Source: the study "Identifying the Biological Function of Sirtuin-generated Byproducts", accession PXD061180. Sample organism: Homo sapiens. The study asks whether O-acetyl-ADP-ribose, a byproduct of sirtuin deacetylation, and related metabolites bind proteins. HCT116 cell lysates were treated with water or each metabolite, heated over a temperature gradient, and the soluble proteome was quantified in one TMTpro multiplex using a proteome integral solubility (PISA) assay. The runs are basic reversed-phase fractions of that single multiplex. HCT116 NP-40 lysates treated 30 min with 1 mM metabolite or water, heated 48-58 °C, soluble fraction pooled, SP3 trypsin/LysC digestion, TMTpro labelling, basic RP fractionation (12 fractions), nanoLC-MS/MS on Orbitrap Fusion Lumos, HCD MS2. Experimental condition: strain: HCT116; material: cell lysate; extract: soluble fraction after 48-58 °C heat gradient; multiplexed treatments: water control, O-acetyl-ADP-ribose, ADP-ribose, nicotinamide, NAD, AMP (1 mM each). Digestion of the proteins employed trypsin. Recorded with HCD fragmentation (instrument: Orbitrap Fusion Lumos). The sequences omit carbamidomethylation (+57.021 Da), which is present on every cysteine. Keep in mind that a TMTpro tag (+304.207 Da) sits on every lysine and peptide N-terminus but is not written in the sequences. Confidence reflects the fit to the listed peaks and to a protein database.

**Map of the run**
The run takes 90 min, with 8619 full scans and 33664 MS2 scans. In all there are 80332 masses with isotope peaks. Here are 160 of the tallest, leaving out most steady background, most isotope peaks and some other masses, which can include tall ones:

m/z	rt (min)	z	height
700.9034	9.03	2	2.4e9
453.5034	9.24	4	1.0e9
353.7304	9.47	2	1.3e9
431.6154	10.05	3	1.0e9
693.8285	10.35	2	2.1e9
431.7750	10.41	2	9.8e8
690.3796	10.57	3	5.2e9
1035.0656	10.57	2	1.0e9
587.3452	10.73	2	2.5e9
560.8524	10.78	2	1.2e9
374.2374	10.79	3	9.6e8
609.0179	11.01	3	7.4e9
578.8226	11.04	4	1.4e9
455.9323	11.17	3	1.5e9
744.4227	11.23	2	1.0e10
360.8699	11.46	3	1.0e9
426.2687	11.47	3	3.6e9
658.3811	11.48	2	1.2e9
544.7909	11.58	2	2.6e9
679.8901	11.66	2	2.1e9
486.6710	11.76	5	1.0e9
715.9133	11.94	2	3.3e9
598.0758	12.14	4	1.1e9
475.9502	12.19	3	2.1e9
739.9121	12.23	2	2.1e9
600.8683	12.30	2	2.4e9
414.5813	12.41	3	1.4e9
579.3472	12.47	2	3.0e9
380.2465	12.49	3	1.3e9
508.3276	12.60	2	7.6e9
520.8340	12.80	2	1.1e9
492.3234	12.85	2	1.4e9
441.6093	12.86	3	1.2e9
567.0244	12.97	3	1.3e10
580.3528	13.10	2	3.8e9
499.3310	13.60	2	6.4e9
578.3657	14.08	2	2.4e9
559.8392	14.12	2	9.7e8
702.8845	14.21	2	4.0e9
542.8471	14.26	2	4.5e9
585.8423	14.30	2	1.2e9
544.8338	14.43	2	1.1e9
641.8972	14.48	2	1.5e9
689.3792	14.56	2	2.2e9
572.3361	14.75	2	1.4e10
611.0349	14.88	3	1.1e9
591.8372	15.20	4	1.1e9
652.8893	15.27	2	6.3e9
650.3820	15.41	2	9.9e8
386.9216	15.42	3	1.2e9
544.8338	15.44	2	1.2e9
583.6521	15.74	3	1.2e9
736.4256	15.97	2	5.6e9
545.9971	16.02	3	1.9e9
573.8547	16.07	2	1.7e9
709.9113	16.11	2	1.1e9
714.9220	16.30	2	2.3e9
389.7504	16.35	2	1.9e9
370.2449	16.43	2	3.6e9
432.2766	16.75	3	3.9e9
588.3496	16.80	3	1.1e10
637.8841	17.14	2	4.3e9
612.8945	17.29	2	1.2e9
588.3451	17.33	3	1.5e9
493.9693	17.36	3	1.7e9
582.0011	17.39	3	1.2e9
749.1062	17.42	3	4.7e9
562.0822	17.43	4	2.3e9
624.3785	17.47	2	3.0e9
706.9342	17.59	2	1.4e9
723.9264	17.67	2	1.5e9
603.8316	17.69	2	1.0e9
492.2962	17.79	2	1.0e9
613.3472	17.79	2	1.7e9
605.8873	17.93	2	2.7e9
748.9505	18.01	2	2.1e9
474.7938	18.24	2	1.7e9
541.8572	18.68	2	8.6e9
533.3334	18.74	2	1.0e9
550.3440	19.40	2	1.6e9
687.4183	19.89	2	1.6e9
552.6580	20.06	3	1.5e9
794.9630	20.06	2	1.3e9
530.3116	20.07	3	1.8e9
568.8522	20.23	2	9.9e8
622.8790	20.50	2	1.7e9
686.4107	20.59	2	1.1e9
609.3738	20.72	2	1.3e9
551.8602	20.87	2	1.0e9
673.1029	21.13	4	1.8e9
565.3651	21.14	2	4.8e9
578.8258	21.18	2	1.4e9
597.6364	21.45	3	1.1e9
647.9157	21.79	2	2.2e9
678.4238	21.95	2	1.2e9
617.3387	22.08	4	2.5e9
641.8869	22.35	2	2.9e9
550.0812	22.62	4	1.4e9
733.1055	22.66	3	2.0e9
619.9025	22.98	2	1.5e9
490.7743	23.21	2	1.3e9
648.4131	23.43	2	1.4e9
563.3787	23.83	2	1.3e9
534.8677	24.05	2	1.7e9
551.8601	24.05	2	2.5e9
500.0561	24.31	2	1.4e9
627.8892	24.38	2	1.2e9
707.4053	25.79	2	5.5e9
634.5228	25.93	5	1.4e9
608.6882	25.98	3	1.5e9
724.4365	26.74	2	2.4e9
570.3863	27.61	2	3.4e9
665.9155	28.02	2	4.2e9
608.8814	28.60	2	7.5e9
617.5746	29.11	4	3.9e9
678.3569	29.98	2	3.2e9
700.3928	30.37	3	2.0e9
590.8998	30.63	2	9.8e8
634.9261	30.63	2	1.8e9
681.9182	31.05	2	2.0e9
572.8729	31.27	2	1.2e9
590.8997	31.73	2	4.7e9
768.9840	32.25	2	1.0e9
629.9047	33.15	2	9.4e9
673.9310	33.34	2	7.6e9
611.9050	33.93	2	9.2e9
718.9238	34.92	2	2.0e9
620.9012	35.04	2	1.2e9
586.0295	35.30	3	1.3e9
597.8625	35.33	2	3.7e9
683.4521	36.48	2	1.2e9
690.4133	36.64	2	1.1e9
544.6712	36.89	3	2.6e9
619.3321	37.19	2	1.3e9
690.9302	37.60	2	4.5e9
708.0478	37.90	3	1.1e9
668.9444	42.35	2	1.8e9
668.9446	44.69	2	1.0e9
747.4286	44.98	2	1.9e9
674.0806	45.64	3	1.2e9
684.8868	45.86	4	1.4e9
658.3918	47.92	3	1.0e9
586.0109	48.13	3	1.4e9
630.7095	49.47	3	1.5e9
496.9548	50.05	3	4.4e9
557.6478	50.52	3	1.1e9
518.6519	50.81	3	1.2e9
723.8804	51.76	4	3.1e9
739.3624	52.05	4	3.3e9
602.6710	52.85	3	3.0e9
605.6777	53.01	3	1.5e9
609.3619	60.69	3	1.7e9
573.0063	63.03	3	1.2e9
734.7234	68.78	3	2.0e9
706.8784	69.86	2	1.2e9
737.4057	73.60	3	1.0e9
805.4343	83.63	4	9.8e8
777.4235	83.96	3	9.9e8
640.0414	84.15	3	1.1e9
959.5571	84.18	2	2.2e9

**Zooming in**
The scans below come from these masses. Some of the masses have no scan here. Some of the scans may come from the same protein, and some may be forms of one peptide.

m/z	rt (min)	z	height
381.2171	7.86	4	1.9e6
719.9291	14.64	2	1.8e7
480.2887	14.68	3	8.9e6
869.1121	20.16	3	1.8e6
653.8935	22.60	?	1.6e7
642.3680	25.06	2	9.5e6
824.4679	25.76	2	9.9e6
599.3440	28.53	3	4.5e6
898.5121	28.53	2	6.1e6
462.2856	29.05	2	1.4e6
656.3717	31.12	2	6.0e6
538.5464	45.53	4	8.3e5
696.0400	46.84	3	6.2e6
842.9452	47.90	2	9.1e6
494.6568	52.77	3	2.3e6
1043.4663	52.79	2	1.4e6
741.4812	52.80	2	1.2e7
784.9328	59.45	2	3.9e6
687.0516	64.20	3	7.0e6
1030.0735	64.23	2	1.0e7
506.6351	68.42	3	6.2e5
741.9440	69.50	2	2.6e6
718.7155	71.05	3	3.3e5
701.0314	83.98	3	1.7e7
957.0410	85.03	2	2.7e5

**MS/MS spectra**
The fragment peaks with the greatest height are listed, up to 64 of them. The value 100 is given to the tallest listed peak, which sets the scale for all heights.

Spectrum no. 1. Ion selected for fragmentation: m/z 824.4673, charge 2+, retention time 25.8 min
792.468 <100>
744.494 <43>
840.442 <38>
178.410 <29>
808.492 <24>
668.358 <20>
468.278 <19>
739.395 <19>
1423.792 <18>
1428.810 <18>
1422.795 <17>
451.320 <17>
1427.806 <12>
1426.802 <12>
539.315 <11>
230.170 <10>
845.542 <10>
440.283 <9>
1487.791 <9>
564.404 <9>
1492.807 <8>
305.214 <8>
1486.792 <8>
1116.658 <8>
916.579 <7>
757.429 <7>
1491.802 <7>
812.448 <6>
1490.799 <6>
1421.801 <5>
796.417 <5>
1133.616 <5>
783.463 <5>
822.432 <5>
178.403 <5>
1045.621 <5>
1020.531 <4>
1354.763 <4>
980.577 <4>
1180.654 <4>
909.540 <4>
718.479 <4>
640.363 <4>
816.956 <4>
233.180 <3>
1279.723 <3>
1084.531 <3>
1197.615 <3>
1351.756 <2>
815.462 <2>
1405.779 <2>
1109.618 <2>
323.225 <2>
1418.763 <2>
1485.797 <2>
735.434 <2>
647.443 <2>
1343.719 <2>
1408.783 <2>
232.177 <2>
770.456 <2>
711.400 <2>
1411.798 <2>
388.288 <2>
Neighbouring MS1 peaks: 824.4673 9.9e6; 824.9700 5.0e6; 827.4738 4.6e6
Suggested sequence: YAEATPM[Oxidation]LK, 98%
Peaks accounted for:
792.468 prec-CH4SO++
744.494 y4-CH4SO
840.442 b5
808.492 y4
668.358 b3
468.278 b1
739.395 b4
451.320 y1
539.315 b2
845.542 y5-CH4SO
440.283 a1
564.404 y2
305.214 cleaved tag
1116.658 y8-CH4SO
916.579 y6-CH4SO
812.448 a5
1133.616 b8-CH4SO
822.432 b5-H2O
1045.621 y7-CH4SO
1020.531 b7-CH4SO
980.577 y6
1180.654 y8
909.540 y5
640.363 a3
1084.531 b7
1197.615 b8
815.462 prec-H2O++
1109.618 y7
647.443 y3-CH4SO
711.400 a4

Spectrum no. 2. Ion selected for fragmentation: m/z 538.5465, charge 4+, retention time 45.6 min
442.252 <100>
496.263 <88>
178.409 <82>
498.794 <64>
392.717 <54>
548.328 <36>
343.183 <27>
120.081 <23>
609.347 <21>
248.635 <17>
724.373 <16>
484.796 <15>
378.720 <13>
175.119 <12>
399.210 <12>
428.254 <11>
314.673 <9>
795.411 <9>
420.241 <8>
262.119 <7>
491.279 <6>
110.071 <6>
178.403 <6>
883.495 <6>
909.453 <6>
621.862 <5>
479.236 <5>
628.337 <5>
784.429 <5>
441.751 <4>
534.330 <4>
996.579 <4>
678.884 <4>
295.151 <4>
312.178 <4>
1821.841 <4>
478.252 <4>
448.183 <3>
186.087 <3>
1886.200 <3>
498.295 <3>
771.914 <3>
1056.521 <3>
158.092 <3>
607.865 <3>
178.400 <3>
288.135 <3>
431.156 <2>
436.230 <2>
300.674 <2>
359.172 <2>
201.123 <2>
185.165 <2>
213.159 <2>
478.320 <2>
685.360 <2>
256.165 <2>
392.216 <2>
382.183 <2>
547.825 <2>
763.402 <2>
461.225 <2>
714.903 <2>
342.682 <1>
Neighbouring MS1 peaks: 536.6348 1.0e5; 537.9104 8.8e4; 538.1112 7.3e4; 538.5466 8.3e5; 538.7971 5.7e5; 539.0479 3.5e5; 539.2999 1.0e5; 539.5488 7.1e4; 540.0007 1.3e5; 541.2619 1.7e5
Suggested sequence: DAHGVVIVFNADIPSHR, 99%
Peaks accounted for:
442.252 b6++
496.263 y4
498.794 b7++
392.717 b5++
548.328 b8++
343.183 b4++
120.081 imm. F
609.347 y5
248.635 y4++
724.373 y6
175.119 y1
399.210 y3
314.673 b3++
795.411 y7
420.241 b1
262.119 internal FN
491.279 b2
110.071 imm. H
883.495 b6
909.453 y8
621.862 b9++
479.236 y4-NH3
628.337 b3
784.429 b5
996.579 b7
678.884 b10++
295.151 y2-NH3
312.178 y2
478.252 y4-H2O
448.183 internal FNAD
186.087 internal NA
771.914 b12++
1056.521 y9
158.092 y1-NH3
185.165 internal VI-CO
213.159 internal VI
685.360 b4
256.165 internal GVV
382.183 y3-NH3
763.402 b12-NH3++

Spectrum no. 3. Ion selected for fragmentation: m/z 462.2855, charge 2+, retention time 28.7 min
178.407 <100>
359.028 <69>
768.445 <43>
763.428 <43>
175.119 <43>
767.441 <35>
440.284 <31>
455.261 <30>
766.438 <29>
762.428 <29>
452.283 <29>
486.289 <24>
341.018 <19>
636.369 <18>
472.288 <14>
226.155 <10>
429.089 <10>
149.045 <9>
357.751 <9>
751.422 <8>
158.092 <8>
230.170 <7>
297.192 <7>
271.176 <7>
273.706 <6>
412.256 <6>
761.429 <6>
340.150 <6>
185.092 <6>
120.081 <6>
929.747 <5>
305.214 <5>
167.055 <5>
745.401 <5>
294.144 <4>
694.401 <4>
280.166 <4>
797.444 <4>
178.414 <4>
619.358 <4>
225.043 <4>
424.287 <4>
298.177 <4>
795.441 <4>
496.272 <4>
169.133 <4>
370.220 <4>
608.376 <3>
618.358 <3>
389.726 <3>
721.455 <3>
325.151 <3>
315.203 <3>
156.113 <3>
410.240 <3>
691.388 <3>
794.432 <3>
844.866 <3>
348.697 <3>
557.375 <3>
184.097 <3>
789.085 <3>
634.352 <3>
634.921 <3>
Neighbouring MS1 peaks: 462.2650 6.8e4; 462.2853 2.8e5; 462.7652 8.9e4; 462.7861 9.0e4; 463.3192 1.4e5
Suggested sequence: unidentified

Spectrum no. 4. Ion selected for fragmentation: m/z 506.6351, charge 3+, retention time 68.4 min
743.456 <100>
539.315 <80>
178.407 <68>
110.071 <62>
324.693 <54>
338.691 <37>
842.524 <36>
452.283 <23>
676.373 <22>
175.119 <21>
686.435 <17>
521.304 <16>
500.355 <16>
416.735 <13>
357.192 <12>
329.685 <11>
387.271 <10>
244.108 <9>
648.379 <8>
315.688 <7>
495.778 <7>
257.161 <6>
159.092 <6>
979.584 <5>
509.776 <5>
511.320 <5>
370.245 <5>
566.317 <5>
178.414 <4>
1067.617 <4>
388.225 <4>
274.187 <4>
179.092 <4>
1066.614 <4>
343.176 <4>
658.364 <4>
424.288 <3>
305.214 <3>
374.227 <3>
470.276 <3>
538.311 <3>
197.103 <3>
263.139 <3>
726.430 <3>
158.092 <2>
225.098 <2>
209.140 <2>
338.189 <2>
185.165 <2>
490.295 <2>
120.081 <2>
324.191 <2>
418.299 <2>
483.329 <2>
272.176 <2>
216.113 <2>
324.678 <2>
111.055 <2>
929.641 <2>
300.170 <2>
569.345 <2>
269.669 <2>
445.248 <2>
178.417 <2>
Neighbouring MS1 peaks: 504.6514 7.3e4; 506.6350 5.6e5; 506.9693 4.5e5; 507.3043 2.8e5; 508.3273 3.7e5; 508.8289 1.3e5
Suggested sequence: FSHVGWLLVR, 99%
Peaks accounted for:
743.456 y6
539.315 b2
110.071 imm. H
338.691 b3++
842.524 y7
452.283 b1
676.373 b3
175.119 y1
686.435 y5
521.304 b2-H2O
500.355 y4
416.735 b5++
357.192 internal GWL
329.685 b3-H2O++
387.271 y3
244.108 internal GW
648.379 a3
257.161 y2-NH3
159.092 imm. W
979.584 y8
509.776 b6++
511.320 a2
370.245 y3-NH3
566.317 b7++
1067.617 y9 M+1
388.225 b4++
274.187 y2
1066.614 y9
343.176 internal VGW
658.364 b3-H2O
424.288 a1
305.214 cleaved tag
470.276 internal GWLL
197.103 internal SH-CO
726.430 y6-NH3
158.092 y1-NH3
225.098 internal SH
490.295 y8++
120.081 imm. F
483.329 y4-NH3
272.176 internal WL-CO
216.113 internal GW-CO
300.170 internal WL

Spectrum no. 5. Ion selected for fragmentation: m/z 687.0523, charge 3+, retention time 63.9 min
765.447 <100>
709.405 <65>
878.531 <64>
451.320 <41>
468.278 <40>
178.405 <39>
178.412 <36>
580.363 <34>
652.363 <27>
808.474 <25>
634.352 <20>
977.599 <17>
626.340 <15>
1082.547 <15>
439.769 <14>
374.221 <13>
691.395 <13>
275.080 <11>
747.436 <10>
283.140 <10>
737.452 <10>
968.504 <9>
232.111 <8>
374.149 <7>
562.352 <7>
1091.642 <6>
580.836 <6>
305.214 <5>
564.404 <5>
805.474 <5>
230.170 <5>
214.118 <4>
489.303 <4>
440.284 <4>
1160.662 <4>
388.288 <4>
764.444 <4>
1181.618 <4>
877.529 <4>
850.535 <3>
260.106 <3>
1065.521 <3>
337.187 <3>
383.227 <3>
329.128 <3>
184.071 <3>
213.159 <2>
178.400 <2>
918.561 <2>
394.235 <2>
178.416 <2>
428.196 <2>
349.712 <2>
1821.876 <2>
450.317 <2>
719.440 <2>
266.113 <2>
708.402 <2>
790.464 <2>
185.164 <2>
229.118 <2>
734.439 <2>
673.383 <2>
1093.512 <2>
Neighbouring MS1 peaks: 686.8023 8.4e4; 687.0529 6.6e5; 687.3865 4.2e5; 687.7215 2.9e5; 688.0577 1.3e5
Suggested sequence: YPSIIVNCVEEK, 99%
Peaks accounted for:
765.447 b4
709.405 y3
878.531 b5
451.320 y1
468.278 b1
580.363 y2
652.363 b3
808.474 y4
634.352 b3-H2O
977.599 b6
1082.547 y6
691.395 y3-H2O
275.080 internal NC
747.436 b4-H2O
737.452 a4
968.504 y5
232.111 internal CV-CO
374.149 internal VNC
562.352 y2-H2O
1091.642 b7
305.214 cleaved tag
214.118 internal VN
440.284 a1
1181.618 y7
850.535 a5
260.106 internal CV
1065.521 y6-NH3
213.159 internal IV
790.464 y4-H2O
185.164 internal IV-CO
229.118 internal VE

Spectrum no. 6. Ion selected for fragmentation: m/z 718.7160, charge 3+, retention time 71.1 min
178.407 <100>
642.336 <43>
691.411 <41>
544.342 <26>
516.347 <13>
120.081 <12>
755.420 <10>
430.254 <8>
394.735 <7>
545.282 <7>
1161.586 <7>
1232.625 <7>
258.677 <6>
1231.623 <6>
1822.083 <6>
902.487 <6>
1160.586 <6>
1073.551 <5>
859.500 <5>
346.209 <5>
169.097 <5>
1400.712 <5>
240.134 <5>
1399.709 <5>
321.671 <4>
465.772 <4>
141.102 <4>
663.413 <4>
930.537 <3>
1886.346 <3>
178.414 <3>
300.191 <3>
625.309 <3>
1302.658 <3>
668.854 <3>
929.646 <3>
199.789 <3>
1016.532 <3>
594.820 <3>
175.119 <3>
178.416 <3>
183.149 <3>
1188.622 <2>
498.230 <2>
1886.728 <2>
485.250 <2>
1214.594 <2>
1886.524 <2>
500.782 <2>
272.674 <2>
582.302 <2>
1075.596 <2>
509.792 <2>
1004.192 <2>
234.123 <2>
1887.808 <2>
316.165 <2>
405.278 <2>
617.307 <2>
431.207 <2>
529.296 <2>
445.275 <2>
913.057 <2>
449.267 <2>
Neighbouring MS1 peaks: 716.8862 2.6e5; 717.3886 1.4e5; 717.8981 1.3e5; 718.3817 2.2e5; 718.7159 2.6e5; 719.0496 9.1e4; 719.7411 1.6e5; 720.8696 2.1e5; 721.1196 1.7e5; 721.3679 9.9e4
Suggested sequence: M[Oxidation]GVFPAASGNFLPPSWR, 90%
Peaks accounted for:
642.336 y5
691.411 b4-CH4SO
544.342 b3-CH4SO
120.081 imm. F
545.282 y4
1161.586 y10 M+1
1232.625 y11 M+1
1231.623 y11
902.487 y7
1160.586 y10
1073.551 y9
859.500 b6-CH4SO
1400.712 b11 M+1
240.134 internal PAA
1399.709 b11
321.671 y5++
930.537 b7-CH4SO
625.309 y5-NH3
1302.658 y12
1016.532 y8
175.119 y1
498.230 internal PAASGN
1214.594 y11-NH3
316.165 internal FPA
431.207 y3-NH3
445.275 b2-CH4SO

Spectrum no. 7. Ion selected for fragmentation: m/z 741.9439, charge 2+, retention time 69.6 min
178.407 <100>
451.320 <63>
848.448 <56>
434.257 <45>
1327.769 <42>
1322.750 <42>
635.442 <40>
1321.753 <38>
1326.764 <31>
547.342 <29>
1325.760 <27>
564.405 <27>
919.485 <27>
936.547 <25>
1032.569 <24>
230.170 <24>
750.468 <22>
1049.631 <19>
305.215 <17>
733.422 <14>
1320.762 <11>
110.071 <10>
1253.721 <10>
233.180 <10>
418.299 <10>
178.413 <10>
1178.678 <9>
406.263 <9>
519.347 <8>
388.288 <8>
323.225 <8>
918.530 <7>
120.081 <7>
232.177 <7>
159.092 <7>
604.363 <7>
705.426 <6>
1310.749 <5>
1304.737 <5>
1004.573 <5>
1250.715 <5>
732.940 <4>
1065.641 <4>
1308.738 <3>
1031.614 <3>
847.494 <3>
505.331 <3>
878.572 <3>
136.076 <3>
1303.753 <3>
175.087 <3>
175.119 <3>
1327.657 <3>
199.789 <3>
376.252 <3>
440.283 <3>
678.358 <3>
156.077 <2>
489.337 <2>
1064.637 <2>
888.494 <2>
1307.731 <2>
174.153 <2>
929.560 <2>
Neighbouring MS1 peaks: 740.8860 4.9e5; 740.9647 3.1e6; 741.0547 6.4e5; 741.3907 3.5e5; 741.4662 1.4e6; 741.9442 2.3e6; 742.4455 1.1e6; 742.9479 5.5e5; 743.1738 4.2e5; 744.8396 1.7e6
Suggested sequence: EIWDALK, 99%
Peaks accounted for:
451.320 y1
848.448 b4
434.257 b1
635.442 y3
547.342 b2
564.405 y2
919.485 b5
936.547 y5
1032.569 b6
750.468 y4
1049.631 y6
305.215 cleaved tag
733.422 b3
406.263 a1
519.347 a2
918.530 y5-H2O
159.092 imm. W
705.426 a3
1004.573 a6
732.940 prec-H2O++
1031.614 y6-H2O

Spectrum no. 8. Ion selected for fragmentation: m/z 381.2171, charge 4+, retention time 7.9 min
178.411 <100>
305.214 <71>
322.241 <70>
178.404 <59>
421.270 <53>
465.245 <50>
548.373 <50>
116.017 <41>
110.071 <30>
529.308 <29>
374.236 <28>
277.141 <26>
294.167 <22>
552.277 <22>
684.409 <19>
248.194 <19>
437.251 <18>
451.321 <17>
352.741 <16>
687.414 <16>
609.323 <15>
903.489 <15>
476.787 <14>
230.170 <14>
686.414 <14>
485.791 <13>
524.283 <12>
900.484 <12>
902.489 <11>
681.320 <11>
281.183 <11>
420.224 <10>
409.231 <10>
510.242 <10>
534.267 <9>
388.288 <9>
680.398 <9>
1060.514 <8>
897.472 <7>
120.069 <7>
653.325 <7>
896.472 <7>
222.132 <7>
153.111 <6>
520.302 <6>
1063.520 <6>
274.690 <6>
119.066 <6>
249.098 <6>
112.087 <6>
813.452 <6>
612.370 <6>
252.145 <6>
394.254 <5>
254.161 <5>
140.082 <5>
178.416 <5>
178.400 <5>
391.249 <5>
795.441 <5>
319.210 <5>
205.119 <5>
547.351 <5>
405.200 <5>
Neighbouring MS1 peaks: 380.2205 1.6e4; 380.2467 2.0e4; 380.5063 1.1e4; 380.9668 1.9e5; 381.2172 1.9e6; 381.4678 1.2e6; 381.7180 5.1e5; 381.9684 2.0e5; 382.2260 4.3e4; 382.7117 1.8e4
Suggested sequence: CSEHRPK, 99%
Peaks accounted for:
305.214 cleaved tag
421.270 y4++
465.245 b1
548.373 y2
110.071 imm. H
529.308 y6++
552.277 b2
437.251 a1
451.321 y1
352.741 y3++
476.787 y5-H2O++
485.791 y5++
524.283 a2
681.320 b3
281.183 y4+++
510.242 internal SEHR
534.267 b2-H2O
653.325 a3
520.302 y6-H2O++
274.690 y2++
112.087 imm. R-NH3

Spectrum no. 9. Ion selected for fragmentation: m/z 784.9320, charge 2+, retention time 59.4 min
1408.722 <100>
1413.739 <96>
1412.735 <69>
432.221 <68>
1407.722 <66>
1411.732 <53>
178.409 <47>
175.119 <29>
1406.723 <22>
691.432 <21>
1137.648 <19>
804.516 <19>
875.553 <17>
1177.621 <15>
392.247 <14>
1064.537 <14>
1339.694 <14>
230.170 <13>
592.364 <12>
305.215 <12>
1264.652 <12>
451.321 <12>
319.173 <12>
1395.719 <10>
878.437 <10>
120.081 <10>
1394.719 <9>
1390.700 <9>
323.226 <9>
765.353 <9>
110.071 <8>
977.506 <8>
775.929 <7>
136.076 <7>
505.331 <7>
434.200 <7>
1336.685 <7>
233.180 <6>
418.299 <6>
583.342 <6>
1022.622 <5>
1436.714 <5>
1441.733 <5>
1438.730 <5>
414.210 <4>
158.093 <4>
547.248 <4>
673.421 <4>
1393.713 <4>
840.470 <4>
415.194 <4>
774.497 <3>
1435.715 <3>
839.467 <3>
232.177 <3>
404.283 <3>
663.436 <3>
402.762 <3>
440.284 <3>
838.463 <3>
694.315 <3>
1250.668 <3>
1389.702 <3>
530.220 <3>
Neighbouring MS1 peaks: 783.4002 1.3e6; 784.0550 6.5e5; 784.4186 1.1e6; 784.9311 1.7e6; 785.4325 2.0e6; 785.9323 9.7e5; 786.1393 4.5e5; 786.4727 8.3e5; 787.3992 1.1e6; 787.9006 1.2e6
Suggested sequence: SLSVLAFDQER, 99%
Peaks accounted for:
432.221 y3
175.119 y1
691.432 b4
1137.648 b8
804.516 b5
875.553 b6
1177.621 y10
392.247 b1
1064.537 y9
592.364 b3
305.215 cleaved tag
878.437 y7
120.081 imm. F
765.353 y6
977.506 y8
775.929 prec-H2O++
505.331 b2
1022.622 b7
414.210 y3-H2O
158.093 y1-NH3
547.248 y4
673.421 b4-H2O
415.194 y3-NH3
663.436 a4
694.315 y5
530.220 y4-NH3

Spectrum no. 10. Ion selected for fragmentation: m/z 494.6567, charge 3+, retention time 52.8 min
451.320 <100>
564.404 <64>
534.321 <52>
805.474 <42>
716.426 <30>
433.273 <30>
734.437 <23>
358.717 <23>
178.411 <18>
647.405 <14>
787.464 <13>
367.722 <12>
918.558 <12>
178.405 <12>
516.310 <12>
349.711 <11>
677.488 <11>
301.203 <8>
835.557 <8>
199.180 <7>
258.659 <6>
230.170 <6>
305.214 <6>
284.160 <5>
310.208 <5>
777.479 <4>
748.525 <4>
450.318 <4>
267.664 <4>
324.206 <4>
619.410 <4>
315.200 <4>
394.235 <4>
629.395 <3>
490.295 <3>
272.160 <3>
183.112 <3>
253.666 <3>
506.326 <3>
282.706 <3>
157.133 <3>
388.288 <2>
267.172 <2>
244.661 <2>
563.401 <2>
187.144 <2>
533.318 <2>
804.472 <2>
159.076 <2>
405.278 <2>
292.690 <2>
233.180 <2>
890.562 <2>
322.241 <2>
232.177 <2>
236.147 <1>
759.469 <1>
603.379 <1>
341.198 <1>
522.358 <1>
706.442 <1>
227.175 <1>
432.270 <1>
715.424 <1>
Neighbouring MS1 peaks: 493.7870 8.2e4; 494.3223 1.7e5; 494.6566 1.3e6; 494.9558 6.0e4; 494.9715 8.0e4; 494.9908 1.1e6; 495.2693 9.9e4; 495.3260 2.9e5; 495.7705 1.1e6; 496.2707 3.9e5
Suggested sequence: QTISALIK, 99%
Peaks accounted for:
451.320 y1
564.404 y2
534.321 b2
805.474 b5
716.426 b4-H2O
433.273 b1
734.437 b4
647.405 b3
787.464 b5-H2O
918.558 b6
516.310 b2-H2O
677.488 y3
835.557 y5
199.180 internal LI-CO
305.214 cleaved tag
777.479 a5
748.525 y4
619.410 a3
629.395 b3-H2O
272.160 internal ISA
506.326 a2
282.706 y2++
159.076 internal SA
405.278 a1
890.562 a6
706.442 a4
227.175 internal LI

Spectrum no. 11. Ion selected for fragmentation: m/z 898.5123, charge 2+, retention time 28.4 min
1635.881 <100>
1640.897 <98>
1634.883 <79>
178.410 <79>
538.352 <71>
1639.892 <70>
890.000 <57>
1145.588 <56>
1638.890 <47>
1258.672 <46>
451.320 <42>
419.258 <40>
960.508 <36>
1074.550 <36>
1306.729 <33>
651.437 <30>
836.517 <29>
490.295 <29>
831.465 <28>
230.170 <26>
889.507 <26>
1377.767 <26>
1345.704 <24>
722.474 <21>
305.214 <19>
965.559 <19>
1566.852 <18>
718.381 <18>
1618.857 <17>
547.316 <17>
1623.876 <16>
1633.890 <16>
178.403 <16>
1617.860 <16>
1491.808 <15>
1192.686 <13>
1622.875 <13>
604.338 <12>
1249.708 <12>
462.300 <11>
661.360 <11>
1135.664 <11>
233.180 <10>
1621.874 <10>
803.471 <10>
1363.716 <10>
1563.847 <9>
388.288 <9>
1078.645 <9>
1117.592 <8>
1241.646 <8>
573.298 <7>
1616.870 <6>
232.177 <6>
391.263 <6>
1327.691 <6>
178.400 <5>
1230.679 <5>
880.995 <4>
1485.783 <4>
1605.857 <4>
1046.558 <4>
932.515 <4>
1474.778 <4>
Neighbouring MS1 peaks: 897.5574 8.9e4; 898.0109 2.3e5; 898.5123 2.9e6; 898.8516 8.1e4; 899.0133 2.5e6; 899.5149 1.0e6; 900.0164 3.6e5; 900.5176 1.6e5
Suggested sequence: NAGGGGLENALSK, 99%
Peaks accounted for:
538.352 y2
890.000 prec-NH3++
1145.588 b10
1258.672 b11
451.320 y1
419.258 b1
960.508 b8
1074.550 b9
1306.729 y11
651.437 y3
836.517 y5
490.295 b2
831.465 b7
889.507 prec-H2O++
1377.767 y12
1345.704 b12
722.474 y4
305.214 cleaved tag
965.559 y6
718.381 b6
547.316 b3
1192.686 y9
604.338 b4
1249.708 y10
462.300 a2
661.360 b5
1135.664 y8
803.471 a7
1078.645 y7
1117.592 a10
1241.646 b11-NH3
391.263 a1
1327.691 b12-H2O
1230.679 a11
1046.558 a9
932.515 a8

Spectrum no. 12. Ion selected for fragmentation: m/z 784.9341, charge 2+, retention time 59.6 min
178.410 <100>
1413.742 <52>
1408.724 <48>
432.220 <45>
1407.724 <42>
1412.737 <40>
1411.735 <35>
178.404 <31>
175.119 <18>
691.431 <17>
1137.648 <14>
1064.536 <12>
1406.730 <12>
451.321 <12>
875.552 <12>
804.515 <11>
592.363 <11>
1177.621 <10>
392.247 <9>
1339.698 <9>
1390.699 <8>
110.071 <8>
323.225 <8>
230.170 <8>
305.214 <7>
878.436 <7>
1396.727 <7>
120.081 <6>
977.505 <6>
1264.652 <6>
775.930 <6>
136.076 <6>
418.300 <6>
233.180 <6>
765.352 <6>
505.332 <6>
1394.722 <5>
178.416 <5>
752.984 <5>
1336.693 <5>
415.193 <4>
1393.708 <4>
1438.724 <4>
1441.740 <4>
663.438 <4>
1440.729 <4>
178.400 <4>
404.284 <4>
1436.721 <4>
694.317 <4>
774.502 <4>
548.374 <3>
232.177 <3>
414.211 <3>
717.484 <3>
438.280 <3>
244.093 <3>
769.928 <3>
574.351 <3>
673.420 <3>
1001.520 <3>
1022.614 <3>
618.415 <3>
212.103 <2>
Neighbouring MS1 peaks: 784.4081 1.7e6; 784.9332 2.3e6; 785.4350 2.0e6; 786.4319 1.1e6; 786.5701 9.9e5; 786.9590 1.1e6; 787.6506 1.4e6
Same precursor as scan 9 and at about the same time. The peaks in common include scan 9's y1, y3, y5, y6, y7, y8, y9 and y10.
Suggested sequence: SLSVLAFDQER, 99%
Peaks accounted for:
432.220 y3
175.119 y1
691.431 b4
1137.648 b8
1064.536 y9
875.552 b6
804.515 b5
592.363 b3
1177.621 y10
392.247 b1
305.214 cleaved tag
878.436 y7
120.081 imm. F
977.505 y8
775.930 prec-H2O++
765.352 y6
505.332 b2
415.193 y3-NH3
663.438 a4
694.317 y5
414.211 y3-H2O
574.351 b3-H2O
673.420 b4-H2O
1022.614 b7

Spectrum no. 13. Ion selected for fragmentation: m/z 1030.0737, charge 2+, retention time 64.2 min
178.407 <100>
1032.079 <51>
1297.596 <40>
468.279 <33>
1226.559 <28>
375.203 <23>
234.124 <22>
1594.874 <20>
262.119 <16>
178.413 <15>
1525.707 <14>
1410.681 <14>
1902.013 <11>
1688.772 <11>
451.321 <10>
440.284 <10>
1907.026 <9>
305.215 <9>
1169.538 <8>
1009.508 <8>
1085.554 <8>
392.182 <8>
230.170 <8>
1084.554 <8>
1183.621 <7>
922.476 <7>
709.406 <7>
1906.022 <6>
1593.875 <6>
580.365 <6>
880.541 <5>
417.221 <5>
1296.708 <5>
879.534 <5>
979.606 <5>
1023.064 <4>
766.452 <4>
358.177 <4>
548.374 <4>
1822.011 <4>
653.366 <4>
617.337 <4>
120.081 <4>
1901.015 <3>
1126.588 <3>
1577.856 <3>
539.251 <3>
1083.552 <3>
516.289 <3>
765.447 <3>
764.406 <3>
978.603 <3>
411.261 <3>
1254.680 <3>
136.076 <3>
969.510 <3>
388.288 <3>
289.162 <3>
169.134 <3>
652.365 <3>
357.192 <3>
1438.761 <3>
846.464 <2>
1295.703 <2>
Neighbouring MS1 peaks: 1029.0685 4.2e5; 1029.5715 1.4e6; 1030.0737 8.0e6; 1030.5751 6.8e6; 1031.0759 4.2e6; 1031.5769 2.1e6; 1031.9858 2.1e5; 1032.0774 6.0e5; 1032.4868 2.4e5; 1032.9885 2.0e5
The same neutral mass as scan 5, in a different charge state and at about the same time. Shared peaks include scan 5's b1, b3, b4, y1, y2 and y3.
Suggested sequence: YPSIIVNCVEEK, 70%
Peaks accounted for:
468.279 b1
451.321 y1
440.284 a1
305.215 cleaved tag
709.406 y3
580.365 y2
765.447 b4
136.076 imm. Y
652.365 b3

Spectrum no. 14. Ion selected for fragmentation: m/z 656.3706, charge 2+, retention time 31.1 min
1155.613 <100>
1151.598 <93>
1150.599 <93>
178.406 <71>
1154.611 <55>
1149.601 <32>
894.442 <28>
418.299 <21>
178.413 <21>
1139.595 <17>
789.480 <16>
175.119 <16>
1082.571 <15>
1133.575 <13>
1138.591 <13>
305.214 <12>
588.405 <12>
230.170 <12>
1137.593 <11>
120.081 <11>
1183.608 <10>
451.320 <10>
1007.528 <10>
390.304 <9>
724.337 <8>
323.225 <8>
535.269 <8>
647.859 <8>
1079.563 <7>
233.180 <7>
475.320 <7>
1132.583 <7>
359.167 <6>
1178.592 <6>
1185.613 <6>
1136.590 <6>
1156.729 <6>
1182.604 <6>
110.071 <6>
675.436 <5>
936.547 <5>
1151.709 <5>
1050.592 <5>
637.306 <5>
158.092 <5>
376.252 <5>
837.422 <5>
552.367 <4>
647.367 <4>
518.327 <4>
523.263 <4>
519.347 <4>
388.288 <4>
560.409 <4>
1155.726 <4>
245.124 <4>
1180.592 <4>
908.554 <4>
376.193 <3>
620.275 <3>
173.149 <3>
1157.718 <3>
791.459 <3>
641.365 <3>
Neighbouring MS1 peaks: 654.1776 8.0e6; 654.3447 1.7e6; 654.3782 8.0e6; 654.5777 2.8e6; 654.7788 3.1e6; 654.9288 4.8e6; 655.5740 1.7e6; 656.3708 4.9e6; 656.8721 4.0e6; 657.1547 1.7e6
Suggested sequence: LGLSNFNSR, 99%
Peaks accounted for:
894.442 y8
418.299 b1
789.480 b5
175.119 y1
305.214 cleaved tag
588.405 b3
120.081 imm. F
390.304 a1
724.337 y6
647.859 prec-NH3++
475.320 b2
359.167 y3-NH3
675.436 b4
936.547 b6
1050.592 b7
637.306 y5
158.092 y1-NH3
837.422 y7
647.367 prec-H2O++
523.263 y4
560.409 a3
245.124 y2-NH3
908.554 a6
376.193 y3
620.275 y5-NH3

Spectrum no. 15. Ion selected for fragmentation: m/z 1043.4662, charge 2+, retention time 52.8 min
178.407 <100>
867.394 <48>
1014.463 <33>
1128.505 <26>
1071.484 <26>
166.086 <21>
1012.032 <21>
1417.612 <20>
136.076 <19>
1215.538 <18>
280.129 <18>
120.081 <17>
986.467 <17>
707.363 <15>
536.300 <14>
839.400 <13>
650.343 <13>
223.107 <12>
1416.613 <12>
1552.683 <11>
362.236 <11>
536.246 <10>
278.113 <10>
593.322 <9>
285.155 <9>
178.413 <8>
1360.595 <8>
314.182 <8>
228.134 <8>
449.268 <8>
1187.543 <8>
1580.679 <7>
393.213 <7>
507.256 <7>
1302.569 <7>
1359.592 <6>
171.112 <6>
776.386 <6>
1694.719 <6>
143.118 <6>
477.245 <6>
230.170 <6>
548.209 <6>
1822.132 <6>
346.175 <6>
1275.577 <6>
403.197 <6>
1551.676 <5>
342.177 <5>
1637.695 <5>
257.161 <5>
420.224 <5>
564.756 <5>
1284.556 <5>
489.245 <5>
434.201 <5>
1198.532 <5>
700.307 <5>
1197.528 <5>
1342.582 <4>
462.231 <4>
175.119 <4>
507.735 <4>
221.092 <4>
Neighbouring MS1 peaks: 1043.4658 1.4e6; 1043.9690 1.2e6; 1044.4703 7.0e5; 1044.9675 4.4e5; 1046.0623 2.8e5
Suggested sequence: GSSGGGCFGGSSGGYGGLGGF, 99%
Peaks accounted for:
867.394 b7
1014.463 b8
1128.505 b10
1071.484 b9
166.086 y1
1417.612 b14 M+1
136.076 imm. Y
1215.538 b11
280.129 y3
120.081 imm. F
986.467 a8
707.363 b6
536.300 b3
839.400 a7
650.343 b5
223.107 y2
1416.613 b14
362.236 b1
278.113 internal GGY
593.322 b4
285.155 internal GGLG
1360.595 b13 M+1
228.134 internal GGL
449.268 b2
1187.543 a11
393.213 y4
507.256 y6
1302.569 b12
1359.592 b13
171.112 internal GL
143.118 internal GL-CO
1284.556 b12-H2O
1198.532 b11-H2O M+1
1197.528 b11-H2O
221.092 internal GY

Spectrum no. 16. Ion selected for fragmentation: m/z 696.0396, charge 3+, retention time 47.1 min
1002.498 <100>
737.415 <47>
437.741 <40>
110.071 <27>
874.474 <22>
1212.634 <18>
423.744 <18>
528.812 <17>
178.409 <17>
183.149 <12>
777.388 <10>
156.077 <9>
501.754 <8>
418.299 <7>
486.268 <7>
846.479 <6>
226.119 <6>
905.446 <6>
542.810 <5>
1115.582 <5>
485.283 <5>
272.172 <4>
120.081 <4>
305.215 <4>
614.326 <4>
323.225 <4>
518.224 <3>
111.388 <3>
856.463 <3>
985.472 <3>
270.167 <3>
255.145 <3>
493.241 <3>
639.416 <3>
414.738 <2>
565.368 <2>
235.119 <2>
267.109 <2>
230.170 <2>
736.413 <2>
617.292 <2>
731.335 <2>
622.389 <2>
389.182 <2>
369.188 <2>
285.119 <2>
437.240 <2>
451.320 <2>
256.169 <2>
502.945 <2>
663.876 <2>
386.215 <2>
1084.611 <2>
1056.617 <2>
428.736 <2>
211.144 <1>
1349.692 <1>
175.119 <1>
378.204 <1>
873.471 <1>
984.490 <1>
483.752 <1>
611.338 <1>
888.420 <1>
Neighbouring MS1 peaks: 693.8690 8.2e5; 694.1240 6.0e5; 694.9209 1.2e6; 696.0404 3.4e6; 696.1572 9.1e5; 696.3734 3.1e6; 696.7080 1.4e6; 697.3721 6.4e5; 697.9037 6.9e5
Suggested sequence: IFGDHPIPQYEVNPR, 99%
Peaks accounted for:
1002.498 y8
737.415 b4
437.741 b5++
110.071 imm. H
874.474 b5
1212.634 y10
183.149 internal PI-CO
777.388 y6
501.754 y8++
418.299 b1
486.268 b6++
846.479 a5
226.119 internal PQ
905.446 y7
542.810 b7++
1115.582 y9
485.283 y4
272.172 y2
120.081 imm. F
305.215 cleaved tag
614.326 y5
518.224 internal PQYE
856.463 b5-H2O
985.472 y8-NH3
255.145 y2-NH3
493.241 y8-NH3++
565.368 b2
235.119 internal HP
617.292 internal PQYEV
731.335 internal PQYEVN
622.389 b3
389.182 internal PQY
369.188 y3-NH3
386.215 y3
1084.611 b7
1056.617 a7
428.736 b5-H2O++
211.144 internal PI
1349.692 y11
175.119 y1
984.490 y8-H2O
888.420 y7-NH3

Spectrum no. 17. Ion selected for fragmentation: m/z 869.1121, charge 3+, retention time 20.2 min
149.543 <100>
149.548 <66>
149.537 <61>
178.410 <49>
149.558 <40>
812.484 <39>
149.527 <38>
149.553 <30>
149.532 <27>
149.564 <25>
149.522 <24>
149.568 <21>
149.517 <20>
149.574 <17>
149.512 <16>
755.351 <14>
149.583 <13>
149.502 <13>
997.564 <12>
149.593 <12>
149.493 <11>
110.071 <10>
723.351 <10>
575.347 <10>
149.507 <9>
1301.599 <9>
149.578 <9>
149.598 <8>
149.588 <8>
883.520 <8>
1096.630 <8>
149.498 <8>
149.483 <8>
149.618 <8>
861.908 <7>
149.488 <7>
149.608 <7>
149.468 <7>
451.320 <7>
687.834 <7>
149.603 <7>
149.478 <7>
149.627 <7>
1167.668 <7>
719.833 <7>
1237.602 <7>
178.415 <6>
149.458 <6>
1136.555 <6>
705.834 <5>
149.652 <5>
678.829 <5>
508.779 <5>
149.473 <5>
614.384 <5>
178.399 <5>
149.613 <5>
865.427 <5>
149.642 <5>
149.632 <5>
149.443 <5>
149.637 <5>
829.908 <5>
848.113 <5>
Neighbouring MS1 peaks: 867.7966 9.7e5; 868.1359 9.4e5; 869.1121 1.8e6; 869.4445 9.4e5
Suggested sequence: M[Oxidation]TSGSWTETHAVNAPTYK, 90%
Peaks accounted for:
812.484 y4
755.351 b11++
997.564 y6
110.071 imm. H
1301.599 b9
883.520 y5
1096.630 y7
861.908 b13++
451.320 y1
1167.668 y8
719.833 b10++
1237.602 b9-CH4SO
1136.555 b8-CH4SO
614.384 y2

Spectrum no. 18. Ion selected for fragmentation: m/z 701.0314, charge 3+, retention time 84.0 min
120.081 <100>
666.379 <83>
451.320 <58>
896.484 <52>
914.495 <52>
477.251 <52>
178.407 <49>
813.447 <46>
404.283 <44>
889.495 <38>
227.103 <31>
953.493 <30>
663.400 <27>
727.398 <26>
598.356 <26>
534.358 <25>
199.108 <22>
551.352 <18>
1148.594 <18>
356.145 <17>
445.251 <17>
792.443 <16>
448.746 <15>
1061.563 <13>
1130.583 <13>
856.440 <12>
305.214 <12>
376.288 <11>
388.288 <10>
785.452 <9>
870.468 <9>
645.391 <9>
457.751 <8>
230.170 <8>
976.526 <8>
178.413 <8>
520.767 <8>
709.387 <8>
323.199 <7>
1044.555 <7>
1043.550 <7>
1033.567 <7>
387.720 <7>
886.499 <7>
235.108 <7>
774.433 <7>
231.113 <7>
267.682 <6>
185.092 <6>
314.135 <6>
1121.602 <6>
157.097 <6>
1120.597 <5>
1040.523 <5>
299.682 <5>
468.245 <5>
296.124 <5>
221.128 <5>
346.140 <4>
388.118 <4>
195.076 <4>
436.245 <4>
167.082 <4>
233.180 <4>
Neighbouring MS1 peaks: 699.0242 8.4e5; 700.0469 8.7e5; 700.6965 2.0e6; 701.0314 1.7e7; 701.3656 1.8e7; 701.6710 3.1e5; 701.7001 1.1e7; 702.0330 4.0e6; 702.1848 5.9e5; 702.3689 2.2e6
Suggested sequence: VFDFTFSPEEM[Oxidation]K, 99%
Peaks accounted for:
120.081 imm. F
666.379 b3
451.320 y1
896.484 b5-H2O
914.495 b5
477.251 y5++
813.447 b4
404.283 b1
889.495 y5-CH4SO
227.103 internal PE
953.493 y5
663.400 y3-CH4SO
727.398 y3
598.356 y2
534.358 y2-CH4SO
199.108 internal PE-CO
551.352 b2
1148.594 b7
356.145 internal PEE
445.251 y5-CH4SO++
792.443 y4-CH4SO
1061.563 b6
1130.583 b7-H2O
856.440 y4
305.214 cleaved tag
376.288 a1
785.452 a4
976.526 y6-CH4SO
520.767 y6++
709.387 y3-H2O
1044.555 b6-H2O M+1
1043.550 b6-H2O
1033.567 a6
886.499 a5
235.108 internal FS
267.682 y2-CH4SO++
185.092 internal SP
314.135 internal SPE
1121.602 a7 M+1
157.097 internal SP-CO
1120.597 a7
1040.523 y6
299.682 y2++
468.245 y5-H2O++
296.124 internal SPE-H2O
167.082 internal SP-H2O

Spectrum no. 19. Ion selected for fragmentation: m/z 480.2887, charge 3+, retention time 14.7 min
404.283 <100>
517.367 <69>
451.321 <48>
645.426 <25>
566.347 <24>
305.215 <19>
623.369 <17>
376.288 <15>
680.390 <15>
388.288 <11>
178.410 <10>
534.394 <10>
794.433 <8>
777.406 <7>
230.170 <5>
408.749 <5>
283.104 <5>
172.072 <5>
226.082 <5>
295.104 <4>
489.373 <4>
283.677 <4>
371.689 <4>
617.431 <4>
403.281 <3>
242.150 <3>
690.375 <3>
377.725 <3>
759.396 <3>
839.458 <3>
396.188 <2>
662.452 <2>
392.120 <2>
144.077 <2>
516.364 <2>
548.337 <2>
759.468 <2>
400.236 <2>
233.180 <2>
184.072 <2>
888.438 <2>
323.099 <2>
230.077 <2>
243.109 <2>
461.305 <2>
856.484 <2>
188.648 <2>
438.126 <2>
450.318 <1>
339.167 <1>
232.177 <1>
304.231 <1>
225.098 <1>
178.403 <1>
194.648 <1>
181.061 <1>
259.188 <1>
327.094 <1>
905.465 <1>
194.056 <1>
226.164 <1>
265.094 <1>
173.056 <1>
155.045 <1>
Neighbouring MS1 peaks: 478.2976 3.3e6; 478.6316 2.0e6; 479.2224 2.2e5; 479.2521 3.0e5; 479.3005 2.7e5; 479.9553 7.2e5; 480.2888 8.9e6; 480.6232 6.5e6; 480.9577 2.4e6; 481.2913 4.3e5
Suggested sequence: VLQNGGDK, 99%
Peaks accounted for:
404.283 b1
517.367 b2
451.321 y1
645.426 b3
566.347 y2
305.215 cleaved tag
623.369 y3
376.288 a1
680.390 y4
794.433 y5
777.406 y5-NH3
172.072 internal NG
489.373 a2
283.677 y2++
617.431 a3
242.150 internal LQ
144.077 internal NG-CO
548.337 y2-H2O
759.468 b4
230.077 internal GGD
243.109 internal QN
856.484 b6-NH3
905.465 y6-NH3
226.164 y1++
173.056 internal GD

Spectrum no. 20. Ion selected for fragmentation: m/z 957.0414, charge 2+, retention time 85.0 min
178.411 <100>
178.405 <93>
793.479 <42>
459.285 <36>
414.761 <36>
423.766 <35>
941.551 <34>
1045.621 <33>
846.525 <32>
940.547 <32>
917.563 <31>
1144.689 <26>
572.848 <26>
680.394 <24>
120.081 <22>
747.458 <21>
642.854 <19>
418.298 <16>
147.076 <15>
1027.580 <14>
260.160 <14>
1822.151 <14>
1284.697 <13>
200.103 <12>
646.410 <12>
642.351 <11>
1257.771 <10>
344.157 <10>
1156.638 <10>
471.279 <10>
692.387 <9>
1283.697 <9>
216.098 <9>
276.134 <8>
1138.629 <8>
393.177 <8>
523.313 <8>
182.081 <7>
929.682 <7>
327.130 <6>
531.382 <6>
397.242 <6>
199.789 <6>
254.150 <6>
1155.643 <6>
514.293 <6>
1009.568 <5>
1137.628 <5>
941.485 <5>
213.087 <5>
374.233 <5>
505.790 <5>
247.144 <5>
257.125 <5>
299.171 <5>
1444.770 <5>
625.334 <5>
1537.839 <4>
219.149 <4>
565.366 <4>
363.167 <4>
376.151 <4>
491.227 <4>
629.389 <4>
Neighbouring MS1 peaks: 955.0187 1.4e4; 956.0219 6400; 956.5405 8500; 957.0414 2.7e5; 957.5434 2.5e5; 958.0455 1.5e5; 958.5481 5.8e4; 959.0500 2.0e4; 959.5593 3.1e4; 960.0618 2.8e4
Suggested sequence: LFDIFSQQVATVIQ, 99%
Peaks accounted for:
793.479 b4
941.551 b5 M+1
940.547 b5
680.394 b3
120.081 imm. F
418.298 b1
147.076 y1
1027.580 b6
260.160 y2
1284.697 b8 M+1
344.157 internal SQQ
1283.697 b8
1155.643 b7
514.293 y5-NH3
1009.568 b6-H2O
1137.628 b7-H2O
299.171 internal QVA
565.366 b2
363.167 internal FSQ
491.227 internal FSQQ

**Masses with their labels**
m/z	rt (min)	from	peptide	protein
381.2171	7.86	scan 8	CSEHRPK	HMGB2
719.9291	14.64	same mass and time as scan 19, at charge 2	VLQNGGDK	SCD
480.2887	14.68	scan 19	VLQNGGDK	SCD
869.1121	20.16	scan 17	M[Oxidation]TSGSWTETHAVNAPTYK	PTPRK
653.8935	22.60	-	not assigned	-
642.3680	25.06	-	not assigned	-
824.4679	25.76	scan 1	YAEATPM[Oxidation]LK	CYRIB (or a close relative)
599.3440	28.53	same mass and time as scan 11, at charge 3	NAGGGGLENALSK	IRGQ
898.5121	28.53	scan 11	NAGGGGLENALSK	IRGQ
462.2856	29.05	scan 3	not assigned	-
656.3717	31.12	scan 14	LGLSNFNSR	AKR1A1
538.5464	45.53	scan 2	DAHGVVIVFNADIPSHR	IFT22
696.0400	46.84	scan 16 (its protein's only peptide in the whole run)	IFGDHPIPQYEVNPR	HAUS1 (rests on one peptide)
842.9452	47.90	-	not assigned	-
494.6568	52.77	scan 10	QTISALIK	VPS35
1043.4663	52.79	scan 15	GSSGGGCFGGSSGGYGGLGGF	KRT10 (or a close relative), a contaminant
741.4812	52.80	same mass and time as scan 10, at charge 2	QTISALIK	VPS35
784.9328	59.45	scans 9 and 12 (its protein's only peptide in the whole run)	SLSVLAFDQER	CC2D1A (rests on one peptide)
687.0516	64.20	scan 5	YPSIIVNCVEEK	XRN2
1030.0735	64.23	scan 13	YPSIIVNCVEEK (uncertain)	XRN2, if the peptide is right
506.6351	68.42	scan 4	FSHVGWLLVR	SCD
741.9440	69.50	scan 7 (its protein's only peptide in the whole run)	EIWDALK	UBTD1 (or a close relative) (rests on one peptide)
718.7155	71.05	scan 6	M[Oxidation]GVFPAASGNFLPPSWR	XRN2
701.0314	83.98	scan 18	VFDFTFSPEEM[Oxidation]K	AKR1A1
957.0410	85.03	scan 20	LFDIFSQQVATVIQ	VPS35

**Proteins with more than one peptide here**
- Scans 4 and 19: 2 peptides of Stearoyl-CoA desaturase (SCD, O00767). These scans cover residues 27-34 and 179-188 of its 359 residues.
- Scans 5 and 6: 2 peptides of 5'-3' exoribonuclease 2 (XRN2, Q9H0D6). These scans cover residues 14-25 and 599-615 of its 950 residues. Scan 13 may belong here too.
- Scans 10 and 20: 2 peptides of Vacuolar protein sorting-associated protein 35 (VPS35, Q96QK1). These scans cover residues 324-337 and 566-573 of its 796 residues.
- Scans 14 and 18: 2 peptides of Aldo-keto reductase family 1 member A1 (AKR1A1, P14550). These scans cover residues 159-167 and 276-287 of its 325 residues.